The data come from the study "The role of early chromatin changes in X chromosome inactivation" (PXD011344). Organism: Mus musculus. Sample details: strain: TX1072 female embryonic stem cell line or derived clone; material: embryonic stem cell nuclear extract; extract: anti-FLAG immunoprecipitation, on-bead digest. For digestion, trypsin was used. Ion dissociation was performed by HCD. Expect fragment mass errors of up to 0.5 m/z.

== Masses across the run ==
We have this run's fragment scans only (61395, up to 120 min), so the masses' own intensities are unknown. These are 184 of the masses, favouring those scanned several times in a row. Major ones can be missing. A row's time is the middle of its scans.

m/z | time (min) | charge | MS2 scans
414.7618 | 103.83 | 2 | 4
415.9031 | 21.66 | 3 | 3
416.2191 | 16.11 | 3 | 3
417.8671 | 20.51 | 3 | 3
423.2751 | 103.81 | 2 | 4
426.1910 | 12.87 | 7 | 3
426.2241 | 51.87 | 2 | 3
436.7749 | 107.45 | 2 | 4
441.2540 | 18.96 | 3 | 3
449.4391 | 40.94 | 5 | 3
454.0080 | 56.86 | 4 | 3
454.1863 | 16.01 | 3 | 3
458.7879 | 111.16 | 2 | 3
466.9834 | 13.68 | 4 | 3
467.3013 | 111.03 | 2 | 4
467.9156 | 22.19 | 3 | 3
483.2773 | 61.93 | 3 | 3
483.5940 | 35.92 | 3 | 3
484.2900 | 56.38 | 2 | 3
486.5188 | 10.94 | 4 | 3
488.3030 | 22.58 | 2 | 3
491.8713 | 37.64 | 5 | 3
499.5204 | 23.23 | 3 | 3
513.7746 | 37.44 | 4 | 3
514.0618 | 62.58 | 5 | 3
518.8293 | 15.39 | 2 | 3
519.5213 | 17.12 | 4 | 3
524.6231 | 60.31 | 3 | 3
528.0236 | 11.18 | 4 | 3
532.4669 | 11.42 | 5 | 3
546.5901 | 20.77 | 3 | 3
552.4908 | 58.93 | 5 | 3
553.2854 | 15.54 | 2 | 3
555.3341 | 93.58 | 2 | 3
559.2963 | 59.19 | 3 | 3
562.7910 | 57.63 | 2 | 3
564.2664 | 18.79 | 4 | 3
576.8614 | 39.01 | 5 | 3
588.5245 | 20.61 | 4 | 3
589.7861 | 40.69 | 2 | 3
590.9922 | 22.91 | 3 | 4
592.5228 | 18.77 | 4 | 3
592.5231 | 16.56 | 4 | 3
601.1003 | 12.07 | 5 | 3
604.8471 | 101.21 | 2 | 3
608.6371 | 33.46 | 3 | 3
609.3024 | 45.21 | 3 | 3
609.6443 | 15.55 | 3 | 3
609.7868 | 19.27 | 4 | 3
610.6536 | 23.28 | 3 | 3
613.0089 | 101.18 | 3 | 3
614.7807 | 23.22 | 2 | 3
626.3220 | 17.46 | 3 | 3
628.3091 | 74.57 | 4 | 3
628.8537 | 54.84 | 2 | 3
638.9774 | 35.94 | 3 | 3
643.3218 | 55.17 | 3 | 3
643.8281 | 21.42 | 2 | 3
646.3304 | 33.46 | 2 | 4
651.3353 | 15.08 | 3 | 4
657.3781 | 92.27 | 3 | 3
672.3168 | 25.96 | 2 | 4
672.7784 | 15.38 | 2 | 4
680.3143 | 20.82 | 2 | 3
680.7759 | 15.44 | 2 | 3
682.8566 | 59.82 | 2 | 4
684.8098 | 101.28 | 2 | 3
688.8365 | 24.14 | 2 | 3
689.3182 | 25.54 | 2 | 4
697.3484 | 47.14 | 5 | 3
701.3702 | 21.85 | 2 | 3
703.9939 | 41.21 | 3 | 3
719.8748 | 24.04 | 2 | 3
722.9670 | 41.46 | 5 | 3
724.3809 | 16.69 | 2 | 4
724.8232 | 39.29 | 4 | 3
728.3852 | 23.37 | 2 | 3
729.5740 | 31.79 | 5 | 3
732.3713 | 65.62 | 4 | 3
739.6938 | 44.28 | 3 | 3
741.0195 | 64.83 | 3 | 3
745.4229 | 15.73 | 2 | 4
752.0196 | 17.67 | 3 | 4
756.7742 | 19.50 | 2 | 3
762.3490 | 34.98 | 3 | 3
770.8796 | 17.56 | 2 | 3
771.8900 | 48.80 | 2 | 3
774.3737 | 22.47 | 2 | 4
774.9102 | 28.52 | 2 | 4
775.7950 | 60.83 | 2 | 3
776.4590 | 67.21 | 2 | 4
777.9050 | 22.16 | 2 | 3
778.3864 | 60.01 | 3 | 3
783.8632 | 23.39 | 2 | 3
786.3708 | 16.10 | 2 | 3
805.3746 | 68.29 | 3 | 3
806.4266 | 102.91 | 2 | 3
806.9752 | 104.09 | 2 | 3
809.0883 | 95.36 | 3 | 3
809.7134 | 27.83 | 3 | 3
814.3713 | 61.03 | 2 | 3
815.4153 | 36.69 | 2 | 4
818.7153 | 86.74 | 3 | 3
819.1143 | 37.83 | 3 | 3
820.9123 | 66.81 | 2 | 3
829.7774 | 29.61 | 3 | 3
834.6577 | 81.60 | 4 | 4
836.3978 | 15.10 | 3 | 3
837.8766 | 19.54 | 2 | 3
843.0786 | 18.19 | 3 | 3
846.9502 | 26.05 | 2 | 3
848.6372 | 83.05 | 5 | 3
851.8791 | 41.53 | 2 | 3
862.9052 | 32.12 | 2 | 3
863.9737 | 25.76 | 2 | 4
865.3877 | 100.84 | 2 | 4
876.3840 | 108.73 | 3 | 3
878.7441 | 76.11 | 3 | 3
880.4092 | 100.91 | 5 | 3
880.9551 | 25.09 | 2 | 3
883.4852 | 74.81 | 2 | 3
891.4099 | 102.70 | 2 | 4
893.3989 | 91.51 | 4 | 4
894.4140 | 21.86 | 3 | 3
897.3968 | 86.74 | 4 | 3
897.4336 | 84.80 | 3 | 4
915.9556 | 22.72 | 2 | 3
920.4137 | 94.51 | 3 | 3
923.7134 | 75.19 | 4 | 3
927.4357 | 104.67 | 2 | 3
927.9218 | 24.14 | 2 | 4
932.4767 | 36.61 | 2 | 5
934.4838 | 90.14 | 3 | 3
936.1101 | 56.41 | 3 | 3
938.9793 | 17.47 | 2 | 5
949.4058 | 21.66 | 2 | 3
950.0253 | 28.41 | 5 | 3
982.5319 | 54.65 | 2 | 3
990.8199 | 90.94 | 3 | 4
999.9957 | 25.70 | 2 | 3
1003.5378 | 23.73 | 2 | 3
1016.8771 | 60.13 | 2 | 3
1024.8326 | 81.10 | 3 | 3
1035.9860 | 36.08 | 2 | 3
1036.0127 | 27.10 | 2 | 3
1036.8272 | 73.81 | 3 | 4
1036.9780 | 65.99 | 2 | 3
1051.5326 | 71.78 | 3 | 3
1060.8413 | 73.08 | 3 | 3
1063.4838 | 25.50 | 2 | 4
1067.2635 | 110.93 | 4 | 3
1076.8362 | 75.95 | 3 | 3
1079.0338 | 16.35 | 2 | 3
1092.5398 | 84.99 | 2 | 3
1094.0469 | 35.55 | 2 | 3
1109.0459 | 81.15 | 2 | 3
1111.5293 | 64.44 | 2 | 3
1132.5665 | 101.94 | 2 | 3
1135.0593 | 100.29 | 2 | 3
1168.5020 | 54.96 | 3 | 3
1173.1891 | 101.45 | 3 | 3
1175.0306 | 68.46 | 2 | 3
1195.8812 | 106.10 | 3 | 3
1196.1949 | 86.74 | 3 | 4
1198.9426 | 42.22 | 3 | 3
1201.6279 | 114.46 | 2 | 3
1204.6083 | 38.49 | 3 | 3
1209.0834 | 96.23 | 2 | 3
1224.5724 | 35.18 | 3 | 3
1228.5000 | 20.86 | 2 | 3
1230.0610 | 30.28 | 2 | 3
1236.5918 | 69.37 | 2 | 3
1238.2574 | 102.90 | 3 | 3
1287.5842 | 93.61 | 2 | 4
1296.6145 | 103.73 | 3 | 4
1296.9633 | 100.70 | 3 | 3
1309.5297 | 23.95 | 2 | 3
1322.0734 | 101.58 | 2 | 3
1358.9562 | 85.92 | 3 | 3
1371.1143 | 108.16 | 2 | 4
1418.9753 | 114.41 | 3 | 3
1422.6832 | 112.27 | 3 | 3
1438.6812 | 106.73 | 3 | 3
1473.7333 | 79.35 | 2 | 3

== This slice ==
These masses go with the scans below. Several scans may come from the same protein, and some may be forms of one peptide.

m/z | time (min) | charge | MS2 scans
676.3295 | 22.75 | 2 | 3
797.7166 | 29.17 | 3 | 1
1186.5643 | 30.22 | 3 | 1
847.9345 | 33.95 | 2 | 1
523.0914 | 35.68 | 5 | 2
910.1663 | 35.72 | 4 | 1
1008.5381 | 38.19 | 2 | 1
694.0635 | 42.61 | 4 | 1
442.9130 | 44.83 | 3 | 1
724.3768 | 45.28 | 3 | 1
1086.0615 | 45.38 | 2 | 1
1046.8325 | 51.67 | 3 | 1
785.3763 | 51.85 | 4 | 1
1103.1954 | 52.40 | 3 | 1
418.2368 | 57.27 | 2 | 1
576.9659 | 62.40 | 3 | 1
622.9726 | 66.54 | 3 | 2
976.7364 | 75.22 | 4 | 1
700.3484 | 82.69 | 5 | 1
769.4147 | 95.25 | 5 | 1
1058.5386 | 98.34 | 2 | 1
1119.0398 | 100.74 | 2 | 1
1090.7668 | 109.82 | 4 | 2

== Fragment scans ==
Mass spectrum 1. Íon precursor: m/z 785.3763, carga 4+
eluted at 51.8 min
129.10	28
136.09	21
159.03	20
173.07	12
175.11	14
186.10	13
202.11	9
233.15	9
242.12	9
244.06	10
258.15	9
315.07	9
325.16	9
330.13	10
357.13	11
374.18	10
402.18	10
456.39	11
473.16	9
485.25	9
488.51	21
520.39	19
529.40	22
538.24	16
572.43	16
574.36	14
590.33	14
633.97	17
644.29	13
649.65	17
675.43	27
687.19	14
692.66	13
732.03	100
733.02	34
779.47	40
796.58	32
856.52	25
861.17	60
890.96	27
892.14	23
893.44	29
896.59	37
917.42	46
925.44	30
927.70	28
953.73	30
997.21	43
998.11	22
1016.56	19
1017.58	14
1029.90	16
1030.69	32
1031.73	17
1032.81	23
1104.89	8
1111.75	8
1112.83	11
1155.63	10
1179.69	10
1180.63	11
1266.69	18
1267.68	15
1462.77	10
Peptide call: STGQQAAADGSTASNAEEPVSYVDGESLKLR (secure)
Ion assignments:
136.09	Imm-Y
175.11	y1
357.13	b4-NH3
374.18	b4
485.25	b5-NH3
529.40	y4
590.33	y10^2
633.97	y11^2
644.29	b7
732.03	y13^2
796.58	y14^2
861.17	y15^2
896.59	y16^2
917.42	y8
953.73	y17^2
997.21	y18^2
1016.56	y9
1017.58	y9 13C
1032.81	y19^2
1111.75	b23^2
1179.69	y10
1266.69	y11
1267.68	y11 13C
1462.77	y13

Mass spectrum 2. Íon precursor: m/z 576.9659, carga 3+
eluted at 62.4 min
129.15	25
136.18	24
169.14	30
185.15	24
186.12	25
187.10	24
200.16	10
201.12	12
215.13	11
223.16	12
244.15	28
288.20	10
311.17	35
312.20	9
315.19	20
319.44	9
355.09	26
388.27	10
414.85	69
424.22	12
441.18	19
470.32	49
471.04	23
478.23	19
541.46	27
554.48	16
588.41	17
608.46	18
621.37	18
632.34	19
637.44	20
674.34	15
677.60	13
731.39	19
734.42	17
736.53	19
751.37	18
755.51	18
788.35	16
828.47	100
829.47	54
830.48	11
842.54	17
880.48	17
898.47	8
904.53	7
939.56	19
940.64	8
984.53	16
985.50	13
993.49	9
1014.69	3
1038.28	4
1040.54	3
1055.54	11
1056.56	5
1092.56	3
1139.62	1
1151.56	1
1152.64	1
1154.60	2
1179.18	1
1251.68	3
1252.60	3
Peptide call: NAEYPVNLPVEDIQK (secure)
Ion assignments:
129.15	y1-H2O
136.18	Imm-Y
169.14	b2-NH3
186.12	b2
315.19	b3
388.27	y3
414.85	y7^2
478.23	b4
632.34	y5
674.34	b6
731.39	y6
788.35	b7
828.47	y7
829.47	y7 13C
1055.54	y9
1056.56	y9 13C
1154.60	y10
1251.68	y11
1252.60	y11 13C

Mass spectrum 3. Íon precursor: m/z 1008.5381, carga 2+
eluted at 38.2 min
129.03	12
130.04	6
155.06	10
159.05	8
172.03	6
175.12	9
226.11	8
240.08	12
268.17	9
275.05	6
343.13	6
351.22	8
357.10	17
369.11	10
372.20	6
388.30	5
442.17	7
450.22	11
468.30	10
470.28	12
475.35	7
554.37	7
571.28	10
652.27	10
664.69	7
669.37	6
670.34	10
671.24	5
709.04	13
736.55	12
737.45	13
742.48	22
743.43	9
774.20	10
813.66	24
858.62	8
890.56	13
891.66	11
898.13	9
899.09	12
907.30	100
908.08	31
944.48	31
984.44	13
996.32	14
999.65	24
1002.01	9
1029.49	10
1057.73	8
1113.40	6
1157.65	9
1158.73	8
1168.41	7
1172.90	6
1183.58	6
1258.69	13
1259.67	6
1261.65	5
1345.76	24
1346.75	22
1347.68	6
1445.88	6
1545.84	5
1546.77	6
Peptide call: SDPGITVSTQTDAPGLTVKK as its M+1 isotope (secure)
Ion assignments:
129.03	y1-H2O
175.12	a2
357.10	b4
442.17	a5
470.28	b5
475.35	y4
571.28	b6
652.27	b7-H2O
670.34	b7
671.24	b7 13C
742.48	y7
743.43	y7 13C
813.66	y8
858.62	y17^2 or b9
898.13	y18-H2O^2
907.30	y18^2
1029.49	y10
1157.65	y11
1158.73	y11 13C
1258.69	y12
1259.67	y12 13C
1345.76	y13
1346.75	y13 13C
1545.84	y15
1546.77	y15 13C

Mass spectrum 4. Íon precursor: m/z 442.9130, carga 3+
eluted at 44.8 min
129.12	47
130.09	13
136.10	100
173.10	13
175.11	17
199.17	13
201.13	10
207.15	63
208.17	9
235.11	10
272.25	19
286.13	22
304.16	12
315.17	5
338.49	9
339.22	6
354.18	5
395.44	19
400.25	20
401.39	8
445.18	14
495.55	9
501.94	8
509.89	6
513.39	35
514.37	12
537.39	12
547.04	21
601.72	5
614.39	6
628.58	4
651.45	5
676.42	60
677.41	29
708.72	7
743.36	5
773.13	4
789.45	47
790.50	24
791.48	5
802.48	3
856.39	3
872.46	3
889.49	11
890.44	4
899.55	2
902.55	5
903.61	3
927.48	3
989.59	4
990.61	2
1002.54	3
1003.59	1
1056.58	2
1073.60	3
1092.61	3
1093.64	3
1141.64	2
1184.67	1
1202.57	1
Peptide call: AYCSILYLKPR (secure)
Ion assignments:
136.10	Imm-Y
175.11	y1
201.13	y3^2
207.15	a2
235.11	b2
272.25	y2
338.49	y5^2
395.44	y6^2
400.25	y3
495.55	y8^2
513.39	y4
514.37	y4 13C
547.04	y9^2
628.58	y10^2
651.45	b6
676.42	y5
677.41	y5 13C
789.45	y6
790.50	y6 13C
902.55	y7
903.61	y7 13C
927.48	b8
989.59	y8
990.61	y8 13C
1092.61	y9
1093.64	y9 13C

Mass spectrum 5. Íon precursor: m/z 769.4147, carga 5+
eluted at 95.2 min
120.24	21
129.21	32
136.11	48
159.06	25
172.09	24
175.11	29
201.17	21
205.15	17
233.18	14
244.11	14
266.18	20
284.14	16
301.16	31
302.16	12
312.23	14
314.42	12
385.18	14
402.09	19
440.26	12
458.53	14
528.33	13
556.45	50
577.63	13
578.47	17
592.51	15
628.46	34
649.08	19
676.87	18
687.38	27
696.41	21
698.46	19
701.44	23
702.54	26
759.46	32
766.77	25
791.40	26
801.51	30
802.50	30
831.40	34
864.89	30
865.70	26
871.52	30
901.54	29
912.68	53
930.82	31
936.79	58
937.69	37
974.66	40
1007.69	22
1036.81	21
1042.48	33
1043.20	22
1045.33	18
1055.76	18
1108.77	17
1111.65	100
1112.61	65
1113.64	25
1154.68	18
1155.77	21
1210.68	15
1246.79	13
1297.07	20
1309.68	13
Peptide call: NGETMSVGFLSQTYLEVIKAEHVVVPIVTFNKHR (secure)
Ion assignments:
120.24	Imm-F
136.11	Imm-Y
172.09	b2
175.11	y1
284.14	b3-NH3
301.16	b3
312.23	y2
385.18	b4-NH3
402.09	b4 or y6^2
440.26	y3
556.45	y9^2
676.87	b13^2
701.44	y5
802.50	y6
831.40	y21^3
901.54	y7
936.79	y24^3
974.66	y25^3
1042.48	y27^3
1111.65	y9
1112.61	y9 13C
1155.77	y20-H2O^2
1210.68	y10
1297.07	y22^2
1309.68	y11

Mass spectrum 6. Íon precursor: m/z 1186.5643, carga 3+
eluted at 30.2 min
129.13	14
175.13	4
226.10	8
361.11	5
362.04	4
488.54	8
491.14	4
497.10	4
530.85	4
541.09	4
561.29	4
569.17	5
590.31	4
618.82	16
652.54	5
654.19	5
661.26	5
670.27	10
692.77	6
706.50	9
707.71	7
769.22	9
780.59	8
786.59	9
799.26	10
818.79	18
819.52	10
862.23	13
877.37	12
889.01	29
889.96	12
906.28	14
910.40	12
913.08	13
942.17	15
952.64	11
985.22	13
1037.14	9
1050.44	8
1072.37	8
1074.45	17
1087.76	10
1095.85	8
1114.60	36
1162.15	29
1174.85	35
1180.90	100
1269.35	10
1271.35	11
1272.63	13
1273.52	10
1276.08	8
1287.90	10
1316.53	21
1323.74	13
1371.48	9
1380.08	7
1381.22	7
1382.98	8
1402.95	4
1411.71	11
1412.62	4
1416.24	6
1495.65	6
Peptide call: SEQSHTEQSGIHVDLVSSPKPCVQASSTSTSTSR (probable)
Ion assignments:
175.13	y1
541.09	a5
569.17	b5
661.26	b12^2
670.27	b6
706.50	y14^2
799.26	b7
818.79	y16^2
862.23	y17^2
906.28	y18^2
910.40	b8-NH3
952.64	b18-H2O^2
1074.45	b20^2
1114.60	y32^3
1180.90	prec-H2O^3
1272.63	y25^2
1287.90	b24^2
1316.53	y26^2
1380.08	y27^2
1411.71	y14
1412.62	y14 13C

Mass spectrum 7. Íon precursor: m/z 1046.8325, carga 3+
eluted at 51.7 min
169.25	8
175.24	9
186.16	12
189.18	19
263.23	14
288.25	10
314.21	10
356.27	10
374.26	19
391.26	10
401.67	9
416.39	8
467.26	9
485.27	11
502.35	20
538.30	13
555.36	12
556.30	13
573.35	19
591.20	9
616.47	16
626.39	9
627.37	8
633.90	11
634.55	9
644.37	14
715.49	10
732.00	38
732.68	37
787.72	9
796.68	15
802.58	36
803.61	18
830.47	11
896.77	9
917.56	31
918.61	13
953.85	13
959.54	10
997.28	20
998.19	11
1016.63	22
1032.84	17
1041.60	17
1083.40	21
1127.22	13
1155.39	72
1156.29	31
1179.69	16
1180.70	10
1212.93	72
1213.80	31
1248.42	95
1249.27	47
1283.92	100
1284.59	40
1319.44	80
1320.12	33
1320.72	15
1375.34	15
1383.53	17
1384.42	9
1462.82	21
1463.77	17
Same neutral mass as scan 1, at another charge and at about the same time. The peaks in common include scan 1's y11^2, y13, y13^2, y14^2, y16^2, y17^2, y18^2 and y19^2.
Peptide call: STGQQAAADGSTASNAEEPVSYVDGESLKLR (secure)
Ion assignments:
175.24	y1
189.18	b2
288.25	y2
356.27	b4-H2O
374.26	b4
416.39	y3
485.27	b5-NH3
502.35	b5
555.36	b6-H2O
556.30	b6-NH3
573.35	b6
616.47	y5
626.39	b7-H2O
633.90	y11^2
644.37	b7
715.49	b8
732.00	y13^2
796.68	y14^2
802.58	y7
803.61	y7 13C
830.47	b9
896.77	y16^2
917.56	y8
918.61	y8 13C
953.85	y17^2
997.28	y18^2
1016.63	y9
1032.84	y19^2
1083.40	y20^2
1155.39	y22^2
1179.69	y10
1180.70	y10 13C
1212.93	y23^2
1248.42	y24^2
1283.92	y25^2
1319.44	y26^2
1383.53	y27^2
1462.82	y13
1463.77	y13 13C

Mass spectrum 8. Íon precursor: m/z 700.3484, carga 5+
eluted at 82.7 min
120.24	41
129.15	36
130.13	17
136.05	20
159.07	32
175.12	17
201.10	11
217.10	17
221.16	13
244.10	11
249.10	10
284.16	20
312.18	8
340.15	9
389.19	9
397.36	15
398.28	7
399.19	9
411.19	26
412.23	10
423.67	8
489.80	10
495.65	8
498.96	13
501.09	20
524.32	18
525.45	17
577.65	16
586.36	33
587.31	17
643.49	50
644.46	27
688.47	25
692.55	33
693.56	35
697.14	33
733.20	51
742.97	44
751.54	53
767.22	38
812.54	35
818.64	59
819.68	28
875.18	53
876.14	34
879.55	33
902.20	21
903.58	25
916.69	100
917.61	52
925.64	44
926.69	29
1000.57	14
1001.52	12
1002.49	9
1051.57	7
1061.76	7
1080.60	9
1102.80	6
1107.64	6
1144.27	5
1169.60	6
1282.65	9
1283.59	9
Peptide call: (pyro)-QIWIDKTVISDHICLTFTDNGNGMTADKLHK (secure)
Ion assignments:
120.24	Imm-F
129.15	y1-H2O
159.07	Imm-W
284.16	y2
397.36	y3
411.19	b3
501.09	y9^2
524.32	b4
586.36	y11^2
643.49	y12^2
697.14	prec-H2O^5
751.54	y14^2
767.22	b6 or b13^2
812.54	y7
818.64	b14^2
875.18	b15^2
916.69	b16-H2O^2
925.64	b16^2
1000.57	y9
1080.60	b9
1282.65	b11

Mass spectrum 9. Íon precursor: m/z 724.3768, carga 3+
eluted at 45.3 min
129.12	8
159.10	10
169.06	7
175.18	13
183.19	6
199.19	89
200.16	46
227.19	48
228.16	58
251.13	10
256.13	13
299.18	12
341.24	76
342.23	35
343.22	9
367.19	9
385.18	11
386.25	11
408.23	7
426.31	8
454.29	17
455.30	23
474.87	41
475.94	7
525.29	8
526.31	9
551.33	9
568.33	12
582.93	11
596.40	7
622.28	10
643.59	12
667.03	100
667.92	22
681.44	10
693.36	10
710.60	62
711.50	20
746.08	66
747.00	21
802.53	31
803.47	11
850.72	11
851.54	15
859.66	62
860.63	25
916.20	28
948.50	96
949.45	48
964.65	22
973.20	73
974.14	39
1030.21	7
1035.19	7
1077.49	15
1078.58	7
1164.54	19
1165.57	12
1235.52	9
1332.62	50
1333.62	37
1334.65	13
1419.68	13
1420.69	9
Peptide call: IINLNLASPASEPENSSMKR (secure)
Ion assignments:
175.18	y1
199.19	a2
227.19	b2
341.24	b3
454.29	b4
474.87	y8^2
551.33	b5-NH3
568.33	b5
582.93	y10^2
667.03	y12^2
681.44	b6
710.60	y13^2
746.08	y14^2
802.53	y15^2
851.54	y7
859.66	y16^2
916.20	y17^2
948.50	y8
949.45	y8 13C
973.20	y18^2
1077.49	y9
1078.58	y9 13C
1164.54	y10
1165.57	y10 13C
1235.52	y11
1332.62	y12
1333.62	y12 13C
1419.68	y13
1420.69	y13 13C

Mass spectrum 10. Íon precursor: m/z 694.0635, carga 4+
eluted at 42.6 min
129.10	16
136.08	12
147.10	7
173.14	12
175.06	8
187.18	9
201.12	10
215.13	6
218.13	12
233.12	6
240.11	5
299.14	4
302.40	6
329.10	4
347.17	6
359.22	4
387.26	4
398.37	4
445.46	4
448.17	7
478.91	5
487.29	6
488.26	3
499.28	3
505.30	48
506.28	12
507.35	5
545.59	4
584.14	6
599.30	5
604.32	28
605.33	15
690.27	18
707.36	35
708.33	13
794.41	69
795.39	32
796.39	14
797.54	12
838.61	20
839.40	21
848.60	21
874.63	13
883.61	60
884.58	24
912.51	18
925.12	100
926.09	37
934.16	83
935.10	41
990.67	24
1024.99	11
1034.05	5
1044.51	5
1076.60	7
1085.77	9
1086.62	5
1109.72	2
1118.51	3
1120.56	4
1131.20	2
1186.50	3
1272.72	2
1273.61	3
Peptide call: KEESMEEDMGVRN(deam)GTATLSCVGTEAK (favoured)
Ion assignments:
129.10	y1-H2O
147.10	y1
201.12	y2-NH3
218.13	y2
240.11	b2-H2O
347.17	y3
359.22	a3
387.26	b3
448.17	y4
487.29	y5-H2O
505.30	y5
506.28	y5 13C
604.32	y6
707.36	y7
708.33	y7 13C
794.41	y8
795.39	y8 13C
874.63	b16-H2O^2
883.61	b16^2
925.12	b17-H2O^2
934.16	b17^2
990.67	b18^2
1024.99	b19-H2O^2
1034.05	b19^2
1085.77	b20^2

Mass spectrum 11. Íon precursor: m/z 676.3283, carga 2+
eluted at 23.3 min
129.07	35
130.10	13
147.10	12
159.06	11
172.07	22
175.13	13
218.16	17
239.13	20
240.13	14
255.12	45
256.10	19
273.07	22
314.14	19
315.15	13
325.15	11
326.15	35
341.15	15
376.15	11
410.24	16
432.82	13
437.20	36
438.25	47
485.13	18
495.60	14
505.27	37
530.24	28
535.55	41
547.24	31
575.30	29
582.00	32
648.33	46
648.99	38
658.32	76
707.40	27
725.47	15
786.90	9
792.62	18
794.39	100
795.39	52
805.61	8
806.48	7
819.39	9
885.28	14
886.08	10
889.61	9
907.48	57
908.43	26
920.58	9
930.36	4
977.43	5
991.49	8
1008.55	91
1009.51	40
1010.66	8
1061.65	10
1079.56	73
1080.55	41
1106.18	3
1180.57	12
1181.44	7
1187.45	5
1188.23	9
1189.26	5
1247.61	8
Peptide call: NGTATLSCVGTEAK (secure)
Ion assignments:
129.07	y1-H2O
147.10	y1
172.07	b2
218.16	y2
255.12	b3-H2O
273.07	b3
326.15	b4-H2O
505.27	y5
530.24	a6
707.40	y7
794.39	y8
795.39	y8 13C
819.39	a9
907.48	y9
908.43	y9 13C
977.43	a11
991.49	y10-NH3
1008.55	y10
1009.51	y10 13C
1079.56	y11
1080.55	y11 13C
1180.57	y12
1181.44	y12 13C
1187.45	b13-H2O

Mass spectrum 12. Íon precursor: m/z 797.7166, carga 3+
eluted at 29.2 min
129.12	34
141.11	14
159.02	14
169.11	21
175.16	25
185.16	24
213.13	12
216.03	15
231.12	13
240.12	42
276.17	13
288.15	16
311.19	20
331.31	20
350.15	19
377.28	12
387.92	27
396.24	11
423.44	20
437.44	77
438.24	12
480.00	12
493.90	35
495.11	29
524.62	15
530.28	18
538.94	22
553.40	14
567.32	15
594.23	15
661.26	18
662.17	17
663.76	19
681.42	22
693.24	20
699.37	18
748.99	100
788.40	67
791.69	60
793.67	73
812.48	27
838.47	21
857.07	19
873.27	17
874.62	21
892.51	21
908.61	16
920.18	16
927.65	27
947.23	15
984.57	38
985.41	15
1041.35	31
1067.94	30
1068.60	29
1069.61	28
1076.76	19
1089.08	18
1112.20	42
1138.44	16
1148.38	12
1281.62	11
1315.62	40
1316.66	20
Peptide call: PAAALNAGSVHSPSTSMATSSQYR (probable)
Ion assignments:
141.11	a2
169.11	b2
175.16	y1
240.12	b3
311.19	b4
396.24	a5
538.94	b12^2
553.40	y4
681.42	b15^2
791.69	prec-H2O^3
812.48	y7
920.18	b20^2
927.65	y18^2
984.57	y19^2
1041.35	y20^2
1076.76	y21^2
1112.20	y22^2
1315.62	y12
1316.66	y12 13C

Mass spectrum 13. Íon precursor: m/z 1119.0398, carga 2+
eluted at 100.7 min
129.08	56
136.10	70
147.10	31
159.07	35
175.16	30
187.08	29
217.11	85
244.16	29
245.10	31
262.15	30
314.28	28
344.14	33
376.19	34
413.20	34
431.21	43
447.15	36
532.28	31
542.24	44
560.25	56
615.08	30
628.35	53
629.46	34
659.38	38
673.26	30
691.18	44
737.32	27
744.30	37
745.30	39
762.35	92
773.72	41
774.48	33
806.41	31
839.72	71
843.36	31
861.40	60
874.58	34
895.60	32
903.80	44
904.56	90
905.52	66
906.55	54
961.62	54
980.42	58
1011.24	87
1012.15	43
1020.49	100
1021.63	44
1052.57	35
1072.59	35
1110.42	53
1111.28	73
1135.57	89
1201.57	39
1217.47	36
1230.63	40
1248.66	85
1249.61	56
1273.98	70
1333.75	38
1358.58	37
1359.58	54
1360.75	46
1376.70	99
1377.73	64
Peptide call: SEVDEMAVQLDDVFRQLDK (secure)
Ion assignments:
129.08	y1-H2O
147.10	y1
217.11	b2
244.16	y2-H2O
262.15	y2
413.20	b4-H2O
431.21	b4
542.24	b5-H2O
560.25	b5
659.38	y5
673.26	b6-H2O
691.18	b6
744.30	b7-H2O
762.35	b7
806.41	y6
839.72	y14^2
843.36	b8-H2O
861.40	b8
905.52	y7
961.62	y16^2
1011.24	y17^2
1020.49	y8
1021.63	y8 13C
1110.42	prec-H2O^2
1135.57	y9
1217.47	b11
1248.66	y10
1249.61	y10 13C
1376.70	y11
1377.73	y11 13C

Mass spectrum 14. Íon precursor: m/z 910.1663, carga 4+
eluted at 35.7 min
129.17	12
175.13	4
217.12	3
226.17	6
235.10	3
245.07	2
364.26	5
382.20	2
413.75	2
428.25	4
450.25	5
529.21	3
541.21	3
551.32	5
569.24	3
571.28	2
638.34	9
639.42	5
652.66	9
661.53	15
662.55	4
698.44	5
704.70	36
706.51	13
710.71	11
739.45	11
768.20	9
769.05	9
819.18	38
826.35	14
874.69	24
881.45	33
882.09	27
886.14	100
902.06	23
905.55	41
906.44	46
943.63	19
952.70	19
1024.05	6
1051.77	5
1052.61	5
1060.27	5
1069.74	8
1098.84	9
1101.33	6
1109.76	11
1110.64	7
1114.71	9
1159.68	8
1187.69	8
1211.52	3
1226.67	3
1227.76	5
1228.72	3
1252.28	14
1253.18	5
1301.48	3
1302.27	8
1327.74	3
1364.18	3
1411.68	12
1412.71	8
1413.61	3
Against scan 6, the neutral mass is about 79.97 Da heavier. The peaks in common include scan 6's b5, b12^2, y1, y14 and y14^2. Moved by the same mass, divided by the ion's charge: scan 6's b24^2 to 1327.74.
Peptide call: SEQSHTEQSGIHVDLVSS(ph)PKPCVQASSTSTSTSR (favoured); SEQSHTEQSGIHVDLVS(ph)SPKPCVQASSTSTSTSR (outside chance)
Ion assignments for the first candidate:
175.13	y1
217.12	b2
245.07	y2-NH3
413.75	y8^2
450.25	y4
541.21	a5
569.24	b5
638.34	y6
661.53	b12^2
706.51	y14^2
710.71	b13^2 or b20-H3PO4^3
739.45	y7
768.20	b14^2
819.18	y16^2 or y23^3
826.35	y8
874.69	b16^2
886.14	prec-H3PO4^4
952.70	b18-H3PO4^2
1069.74	y30^3
1098.84	y31^3
1109.76	y21^2
1211.52	y12
1227.76	y23^2
1327.74	b24^2
1411.68	y14
1412.71	y14 13C

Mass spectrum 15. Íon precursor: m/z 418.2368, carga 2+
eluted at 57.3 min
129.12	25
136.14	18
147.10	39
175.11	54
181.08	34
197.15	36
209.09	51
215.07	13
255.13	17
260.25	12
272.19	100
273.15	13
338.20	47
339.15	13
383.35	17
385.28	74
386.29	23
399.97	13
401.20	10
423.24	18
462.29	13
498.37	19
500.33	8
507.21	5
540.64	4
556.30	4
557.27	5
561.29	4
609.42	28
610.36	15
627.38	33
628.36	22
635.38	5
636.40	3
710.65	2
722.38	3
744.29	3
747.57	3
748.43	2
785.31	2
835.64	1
Peptide call: (pyro)-QPEILPR (secure)
Ion assignments:
175.11	y1
181.08	a2
209.09	b2
255.13	y2-NH3
272.19	y2
338.20	b3
385.28	y3
386.29	y3 13C
423.24	a4
498.37	y4
609.42	y5-H2O
627.38	y5

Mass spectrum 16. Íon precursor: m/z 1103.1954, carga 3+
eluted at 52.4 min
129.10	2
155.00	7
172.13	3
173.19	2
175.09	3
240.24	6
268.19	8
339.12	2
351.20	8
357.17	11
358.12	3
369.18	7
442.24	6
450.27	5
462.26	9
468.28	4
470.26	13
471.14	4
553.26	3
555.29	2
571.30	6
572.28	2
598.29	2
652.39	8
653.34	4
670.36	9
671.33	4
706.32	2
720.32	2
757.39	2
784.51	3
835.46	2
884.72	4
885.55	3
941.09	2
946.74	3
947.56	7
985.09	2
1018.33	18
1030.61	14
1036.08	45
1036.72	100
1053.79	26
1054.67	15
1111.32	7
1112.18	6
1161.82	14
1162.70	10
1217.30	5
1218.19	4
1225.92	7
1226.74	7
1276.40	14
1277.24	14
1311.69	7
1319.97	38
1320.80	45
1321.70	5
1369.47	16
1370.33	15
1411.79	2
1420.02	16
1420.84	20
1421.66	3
Peptide call: SDPGITVSTQTDAPGLTVKKEESMEEDMGVR (secure)
Ion assignments:
339.12	b4-H2O
357.17	b4
358.12	b4 13C
442.24	a5
462.26	y4
470.26	b5
471.14	b5 13C
553.26	b6-H2O
571.30	b6
572.28	b6 13C
652.39	b7-H2O
653.34	b7-H2O 13C
670.36	b7
671.33	b7 13C
706.32	y6
757.39	b8
784.51	y13^2
835.46	y7
884.72	y15^2
1018.33	y18^2
1036.08	y29^3
1053.79	y19^2
1111.32	y20^2
1161.82	y21^2
1276.40	y23^2
1319.97	y24^2
1369.47	y25^2
1420.02	y26^2

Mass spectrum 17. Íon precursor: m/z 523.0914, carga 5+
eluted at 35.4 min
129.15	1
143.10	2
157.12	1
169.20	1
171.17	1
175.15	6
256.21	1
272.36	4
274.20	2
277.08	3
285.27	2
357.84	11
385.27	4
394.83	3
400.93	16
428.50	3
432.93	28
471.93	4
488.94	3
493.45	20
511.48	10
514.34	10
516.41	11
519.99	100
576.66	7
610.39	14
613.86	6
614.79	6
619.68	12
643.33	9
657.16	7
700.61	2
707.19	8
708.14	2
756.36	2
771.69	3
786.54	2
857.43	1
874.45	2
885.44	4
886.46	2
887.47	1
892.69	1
Peptide call: LYVSGHDPGLIFGIRLKITDSGPR (outside chance); KLQSLFQSEREALFHSARPLPR as its M+1 isotope (outside chance)
Ion assignments for the first candidate:
175.15	y1
277.08	b2
511.48	b10-H2O^2
576.66	b11^2

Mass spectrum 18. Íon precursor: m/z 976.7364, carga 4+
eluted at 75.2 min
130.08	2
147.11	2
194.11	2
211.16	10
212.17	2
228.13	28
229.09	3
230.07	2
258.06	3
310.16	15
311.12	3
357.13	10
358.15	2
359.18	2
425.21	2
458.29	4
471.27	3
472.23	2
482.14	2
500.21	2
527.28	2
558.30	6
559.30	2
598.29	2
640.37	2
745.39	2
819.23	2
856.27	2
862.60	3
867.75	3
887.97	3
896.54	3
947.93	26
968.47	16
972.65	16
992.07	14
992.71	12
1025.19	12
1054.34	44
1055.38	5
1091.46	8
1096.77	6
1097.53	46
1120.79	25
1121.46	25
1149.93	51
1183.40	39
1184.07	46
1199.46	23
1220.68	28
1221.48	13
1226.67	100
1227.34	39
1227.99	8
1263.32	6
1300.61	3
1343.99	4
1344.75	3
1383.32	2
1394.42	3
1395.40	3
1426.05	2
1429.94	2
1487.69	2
Peptide call: VQETSAESVDATSHQLQELRSELLVVTQERDDYK (probable)
Ion assignments:
147.11	y1
211.16	b2-NH3
228.13	b2
310.16	y2
357.13	b3
358.15	b3 13C
425.21	y3
458.29	b4
745.39	b7
972.65	prec-H2O^4
992.07	y25^3
1025.19	y26^3
1054.34	y8
1055.38	y8 13C
1120.79	y29^3
1149.93	y30^3
1183.40	y31^3
1220.68	y32-H2O^3 or y32-NH3^3
1226.67	y32^3
1300.61	y21^2
1343.99	y22^2
1394.42	y23^2
1429.94	y24^2
1487.69	y25^2

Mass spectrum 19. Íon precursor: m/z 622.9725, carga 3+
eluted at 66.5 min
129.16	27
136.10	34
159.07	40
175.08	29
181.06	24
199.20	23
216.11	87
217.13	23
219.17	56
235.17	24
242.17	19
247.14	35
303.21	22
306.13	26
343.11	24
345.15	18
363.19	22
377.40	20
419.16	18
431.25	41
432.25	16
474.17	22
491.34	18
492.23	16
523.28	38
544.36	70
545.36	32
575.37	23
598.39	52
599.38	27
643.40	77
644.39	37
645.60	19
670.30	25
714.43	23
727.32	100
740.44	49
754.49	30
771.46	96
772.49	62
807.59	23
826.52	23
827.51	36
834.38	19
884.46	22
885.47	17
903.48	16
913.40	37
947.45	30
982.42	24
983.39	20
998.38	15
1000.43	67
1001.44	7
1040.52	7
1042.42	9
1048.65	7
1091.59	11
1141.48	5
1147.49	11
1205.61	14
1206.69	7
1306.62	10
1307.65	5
Peptide call: QCQMFTDQIQVLQQR as its M+1 isotope (secure)
Ion assignments:
175.08	y1
216.11	y3^2
303.21	y2
343.11	b3-NH3
431.25	y3
432.25	y3 13C
474.17	b4-NH3
544.36	y4
545.36	y4 13C
643.40	y5
644.39	y5 13C
771.46	y6
772.49	y6 13C
884.46	y7
982.42	b8

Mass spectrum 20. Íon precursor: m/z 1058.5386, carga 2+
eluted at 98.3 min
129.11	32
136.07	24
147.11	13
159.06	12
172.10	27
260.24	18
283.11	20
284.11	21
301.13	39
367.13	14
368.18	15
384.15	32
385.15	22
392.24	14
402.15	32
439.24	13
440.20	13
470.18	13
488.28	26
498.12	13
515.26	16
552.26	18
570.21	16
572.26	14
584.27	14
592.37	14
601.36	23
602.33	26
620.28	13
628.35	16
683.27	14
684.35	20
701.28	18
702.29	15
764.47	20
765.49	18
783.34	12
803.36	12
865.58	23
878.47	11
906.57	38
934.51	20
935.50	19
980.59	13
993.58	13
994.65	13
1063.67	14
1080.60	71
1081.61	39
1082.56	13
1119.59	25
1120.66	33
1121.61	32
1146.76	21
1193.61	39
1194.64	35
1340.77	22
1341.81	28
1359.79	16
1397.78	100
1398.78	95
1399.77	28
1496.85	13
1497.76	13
Peptide call: NGETMSVGFLSQTYLEVIK (secure)
Ion assignments:
129.11	y1-H2O
136.07	Imm-Y
147.11	y1
172.10	b2
260.24	y2
283.11	b3-H2O
284.11	b3-NH3
301.13	b3
384.15	b4-H2O
402.15	b4
488.28	y4
515.26	b5-H2O
601.36	y5
602.33	b6-H2O
620.28	b6
701.28	b7-H2O
764.47	y6
865.58	y7
993.58	y8
1080.60	y9
1081.61	y9 13C
1193.61	y10
1194.64	y10 13C
1340.77	y11
1397.78	y12
1398.78	y12 13C
1496.85	y13
1497.76	b14-H2O

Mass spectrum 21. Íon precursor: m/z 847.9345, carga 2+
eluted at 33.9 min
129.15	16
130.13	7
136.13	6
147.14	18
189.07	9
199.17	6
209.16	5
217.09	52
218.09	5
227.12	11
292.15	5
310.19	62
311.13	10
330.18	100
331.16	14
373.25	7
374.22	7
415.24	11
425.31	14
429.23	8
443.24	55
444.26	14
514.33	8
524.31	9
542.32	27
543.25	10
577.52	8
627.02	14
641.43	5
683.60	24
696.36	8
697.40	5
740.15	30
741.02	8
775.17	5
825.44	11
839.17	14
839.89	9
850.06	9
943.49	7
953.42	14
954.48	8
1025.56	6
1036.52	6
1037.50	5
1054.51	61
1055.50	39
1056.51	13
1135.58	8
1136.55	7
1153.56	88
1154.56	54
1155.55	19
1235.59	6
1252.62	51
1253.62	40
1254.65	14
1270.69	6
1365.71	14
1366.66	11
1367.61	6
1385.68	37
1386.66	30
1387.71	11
Relative to scan 18, this peptide measures about 2209.06 Da lighter. Shared peaks include scan 18's y1, y2 and y8.
Peptide call: SELLVVTQERDDYK (secure)
Ion assignments:
129.15	y1-H2O
136.13	Imm-Y
147.14	y1
189.07	a2
199.17	b2-H2O
217.09	b2
292.15	y2-H2O
310.19	y2
330.18	b3
415.24	a4
425.31	y3 or b4-H2O
443.24	b4
444.26	b4 13C
514.33	a5
524.31	b5-H2O
542.32	b5
543.25	b5 13C
577.52	y9^2
627.02	y10^2 or b11-H2O^2
641.43	b6
683.60	y11^2
696.36	y5
740.15	y12^2
825.44	y6
839.17	prec-H2O^2
839.89	prec-NH3^2
953.42	y7
954.48	y7 13C
1036.52	y8-H2O
1054.51	y8
1055.50	y8 13C
1135.58	y9-H2O
1153.56	y9
1154.56	y9 13C
1235.59	y10-NH3
1252.62	y10
1253.62	y10 13C
1270.69	b11
1365.71	y11
1366.66	y11 13C
1385.68	b12
1386.66	b12 13C

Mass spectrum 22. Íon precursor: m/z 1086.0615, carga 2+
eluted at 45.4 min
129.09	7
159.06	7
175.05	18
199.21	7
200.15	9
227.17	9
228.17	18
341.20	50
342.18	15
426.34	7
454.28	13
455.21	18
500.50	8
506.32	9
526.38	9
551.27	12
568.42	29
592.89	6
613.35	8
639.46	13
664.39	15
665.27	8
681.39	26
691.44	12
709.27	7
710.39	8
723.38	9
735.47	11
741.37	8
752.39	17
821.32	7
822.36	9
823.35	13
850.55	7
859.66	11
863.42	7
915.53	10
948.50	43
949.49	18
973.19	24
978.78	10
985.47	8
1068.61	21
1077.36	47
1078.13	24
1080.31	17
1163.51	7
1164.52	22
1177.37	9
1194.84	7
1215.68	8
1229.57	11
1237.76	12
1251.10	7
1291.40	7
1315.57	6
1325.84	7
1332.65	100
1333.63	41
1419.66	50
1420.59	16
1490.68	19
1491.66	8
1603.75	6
The same neutral mass as scan 9, in a different charge state and at about the same time. Recurring here: that scan's y1, y8, y10, y12, y13, y13^2, y16^2 and y18^2.
Peptide call: IINLNLASPASEPENSSMKR (secure)
Ion assignments:
175.05	y1
199.21	a2
227.17	b2
341.20	b3
426.34	a4
454.28	b4
551.27	b5-NH3
568.42	b5
664.39	b6-NH3
665.27	b6-NH3 13C
681.39	b6
710.39	y13^2
735.47	b7-NH3
752.39	b7
822.36	b8-NH3
850.55	y16-H2O^2
859.66	y16^2
948.50	y8
949.49	y8 13C
973.19	y18^2
1164.52	y10
1315.57	y12-NH3
1332.65	y12
1333.63	y12 13C
1419.66	y13
1420.59	y13 13C
1490.68	y14
1491.66	y14 13C
1603.75	y15

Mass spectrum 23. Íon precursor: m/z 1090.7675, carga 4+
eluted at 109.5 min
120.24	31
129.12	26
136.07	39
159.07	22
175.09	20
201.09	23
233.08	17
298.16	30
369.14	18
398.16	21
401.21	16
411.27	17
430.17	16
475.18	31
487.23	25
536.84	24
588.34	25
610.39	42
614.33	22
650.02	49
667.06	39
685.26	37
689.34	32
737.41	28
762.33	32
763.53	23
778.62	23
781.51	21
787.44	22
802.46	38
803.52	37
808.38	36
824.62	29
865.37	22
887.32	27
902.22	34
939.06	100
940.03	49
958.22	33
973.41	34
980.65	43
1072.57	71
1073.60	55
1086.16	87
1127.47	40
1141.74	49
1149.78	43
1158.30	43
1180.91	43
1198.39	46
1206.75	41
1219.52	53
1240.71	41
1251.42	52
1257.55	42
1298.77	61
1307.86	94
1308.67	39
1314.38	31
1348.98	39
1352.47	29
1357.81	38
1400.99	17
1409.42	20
Peptide call: CHQSTETDAVFLLDSVNGQAESLDHLGSQYQQALQEIER (probable)
Ion assignments:
120.24	Imm-F
136.07	Imm-Y
175.09	y1
369.14	b3
430.17	y7^2
487.23	b9^2
536.84	b10^2
610.39	b11^2
667.06	b12^2
787.44	y6
824.62	b15^2
902.22	b8
958.22	y16^2
973.41	b9
1072.57	b10
1073.60	b10 13C
1158.30	y20^2
1219.52	b11
1307.86	y23^2
1400.99	y25^2

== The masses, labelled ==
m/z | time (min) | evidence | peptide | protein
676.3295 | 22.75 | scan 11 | NGTATLSCVGTEAK | Morc3
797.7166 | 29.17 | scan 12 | PAAALNAGSVHSPSTSMATSSQYR | Cdk2ap1
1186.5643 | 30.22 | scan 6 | SEQSHTEQSGIHVDLVSSPKPCVQASSTSTSTSR | Morc3
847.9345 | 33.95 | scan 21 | SELLVVTQERDDYK | Morc3
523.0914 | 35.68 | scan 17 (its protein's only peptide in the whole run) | LYVSGHDPGLIFGIRLKITDSGPR (only a guess) | env, if the peptide is right (rests on one peptide)
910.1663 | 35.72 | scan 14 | SEQSHTEQSGIHVDLVSS(ph)PKPCVQASSTSTSTSR (site uncertain) | Morc3
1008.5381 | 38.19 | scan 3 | SDPGITVSTQTDAPGLTVKK as its M+1 isotope | Morc3
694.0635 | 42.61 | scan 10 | KEESMEEDMGVRN(deam)GTATLSCVGTEAK (uncertain) | Morc3, if the peptide is right
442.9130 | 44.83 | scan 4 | AYCSILYLKPR | Morc3
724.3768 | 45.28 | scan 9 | IINLNLASPASEPENSSMKR | Morc3
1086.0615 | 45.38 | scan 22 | IINLNLASPASEPENSSMKR | Morc3
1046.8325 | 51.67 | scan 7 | STGQQAAADGSTASNAEEPVSYVDGESLKLR | Morc3
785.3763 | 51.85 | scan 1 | STGQQAAADGSTASNAEEPVSYVDGESLKLR | Morc3
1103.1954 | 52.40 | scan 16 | SDPGITVSTQTDAPGLTVKKEESMEEDMGVR | Morc3
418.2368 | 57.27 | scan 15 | (pyro)-QPEILPR | Morc3
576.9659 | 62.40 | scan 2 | NAEYPVNLPVEDIQK | Morc3
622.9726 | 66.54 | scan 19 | QCQMFTDQIQVLQQR as its M+1 isotope | Morc3
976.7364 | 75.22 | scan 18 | VQETSAESVDATSHQLQELRSELLVVTQERDDYK | Morc3
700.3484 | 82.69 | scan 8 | (pyro)-QIWIDKTVISDHICLTFTDNGNGMTADKLHK | Morc3
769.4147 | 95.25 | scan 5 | NGETMSVGFLSQTYLEVIKAEHVVVPIVTFNKHR | Morc3
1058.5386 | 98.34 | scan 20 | NGETMSVGFLSQTYLEVIK | Morc3
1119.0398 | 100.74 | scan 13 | SEVDEMAVQLDDVFRQLDK | Morc3
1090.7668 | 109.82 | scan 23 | CHQSTETDAVFLLDSVNGQAESLDHLGSQYQQALQEIER | Morc3

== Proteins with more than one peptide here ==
- Scans 1, 2, 3, 4, 5, 6, 7, 8, 9, 11, 13, 14, 15, 16, 18, 19, 20, 21, 22 and 23: 17 peptides of MORC family CW-type zinc finger protein 3 (Morc3, F7BJB9). These scans cover residues 49-79, 121-154, 253-263, 390-404, 478-484, 527-546, 605-717, 719-733, 747-785, 810-828 and 866-896 of its 942 residues. Scan 10 may belong here too.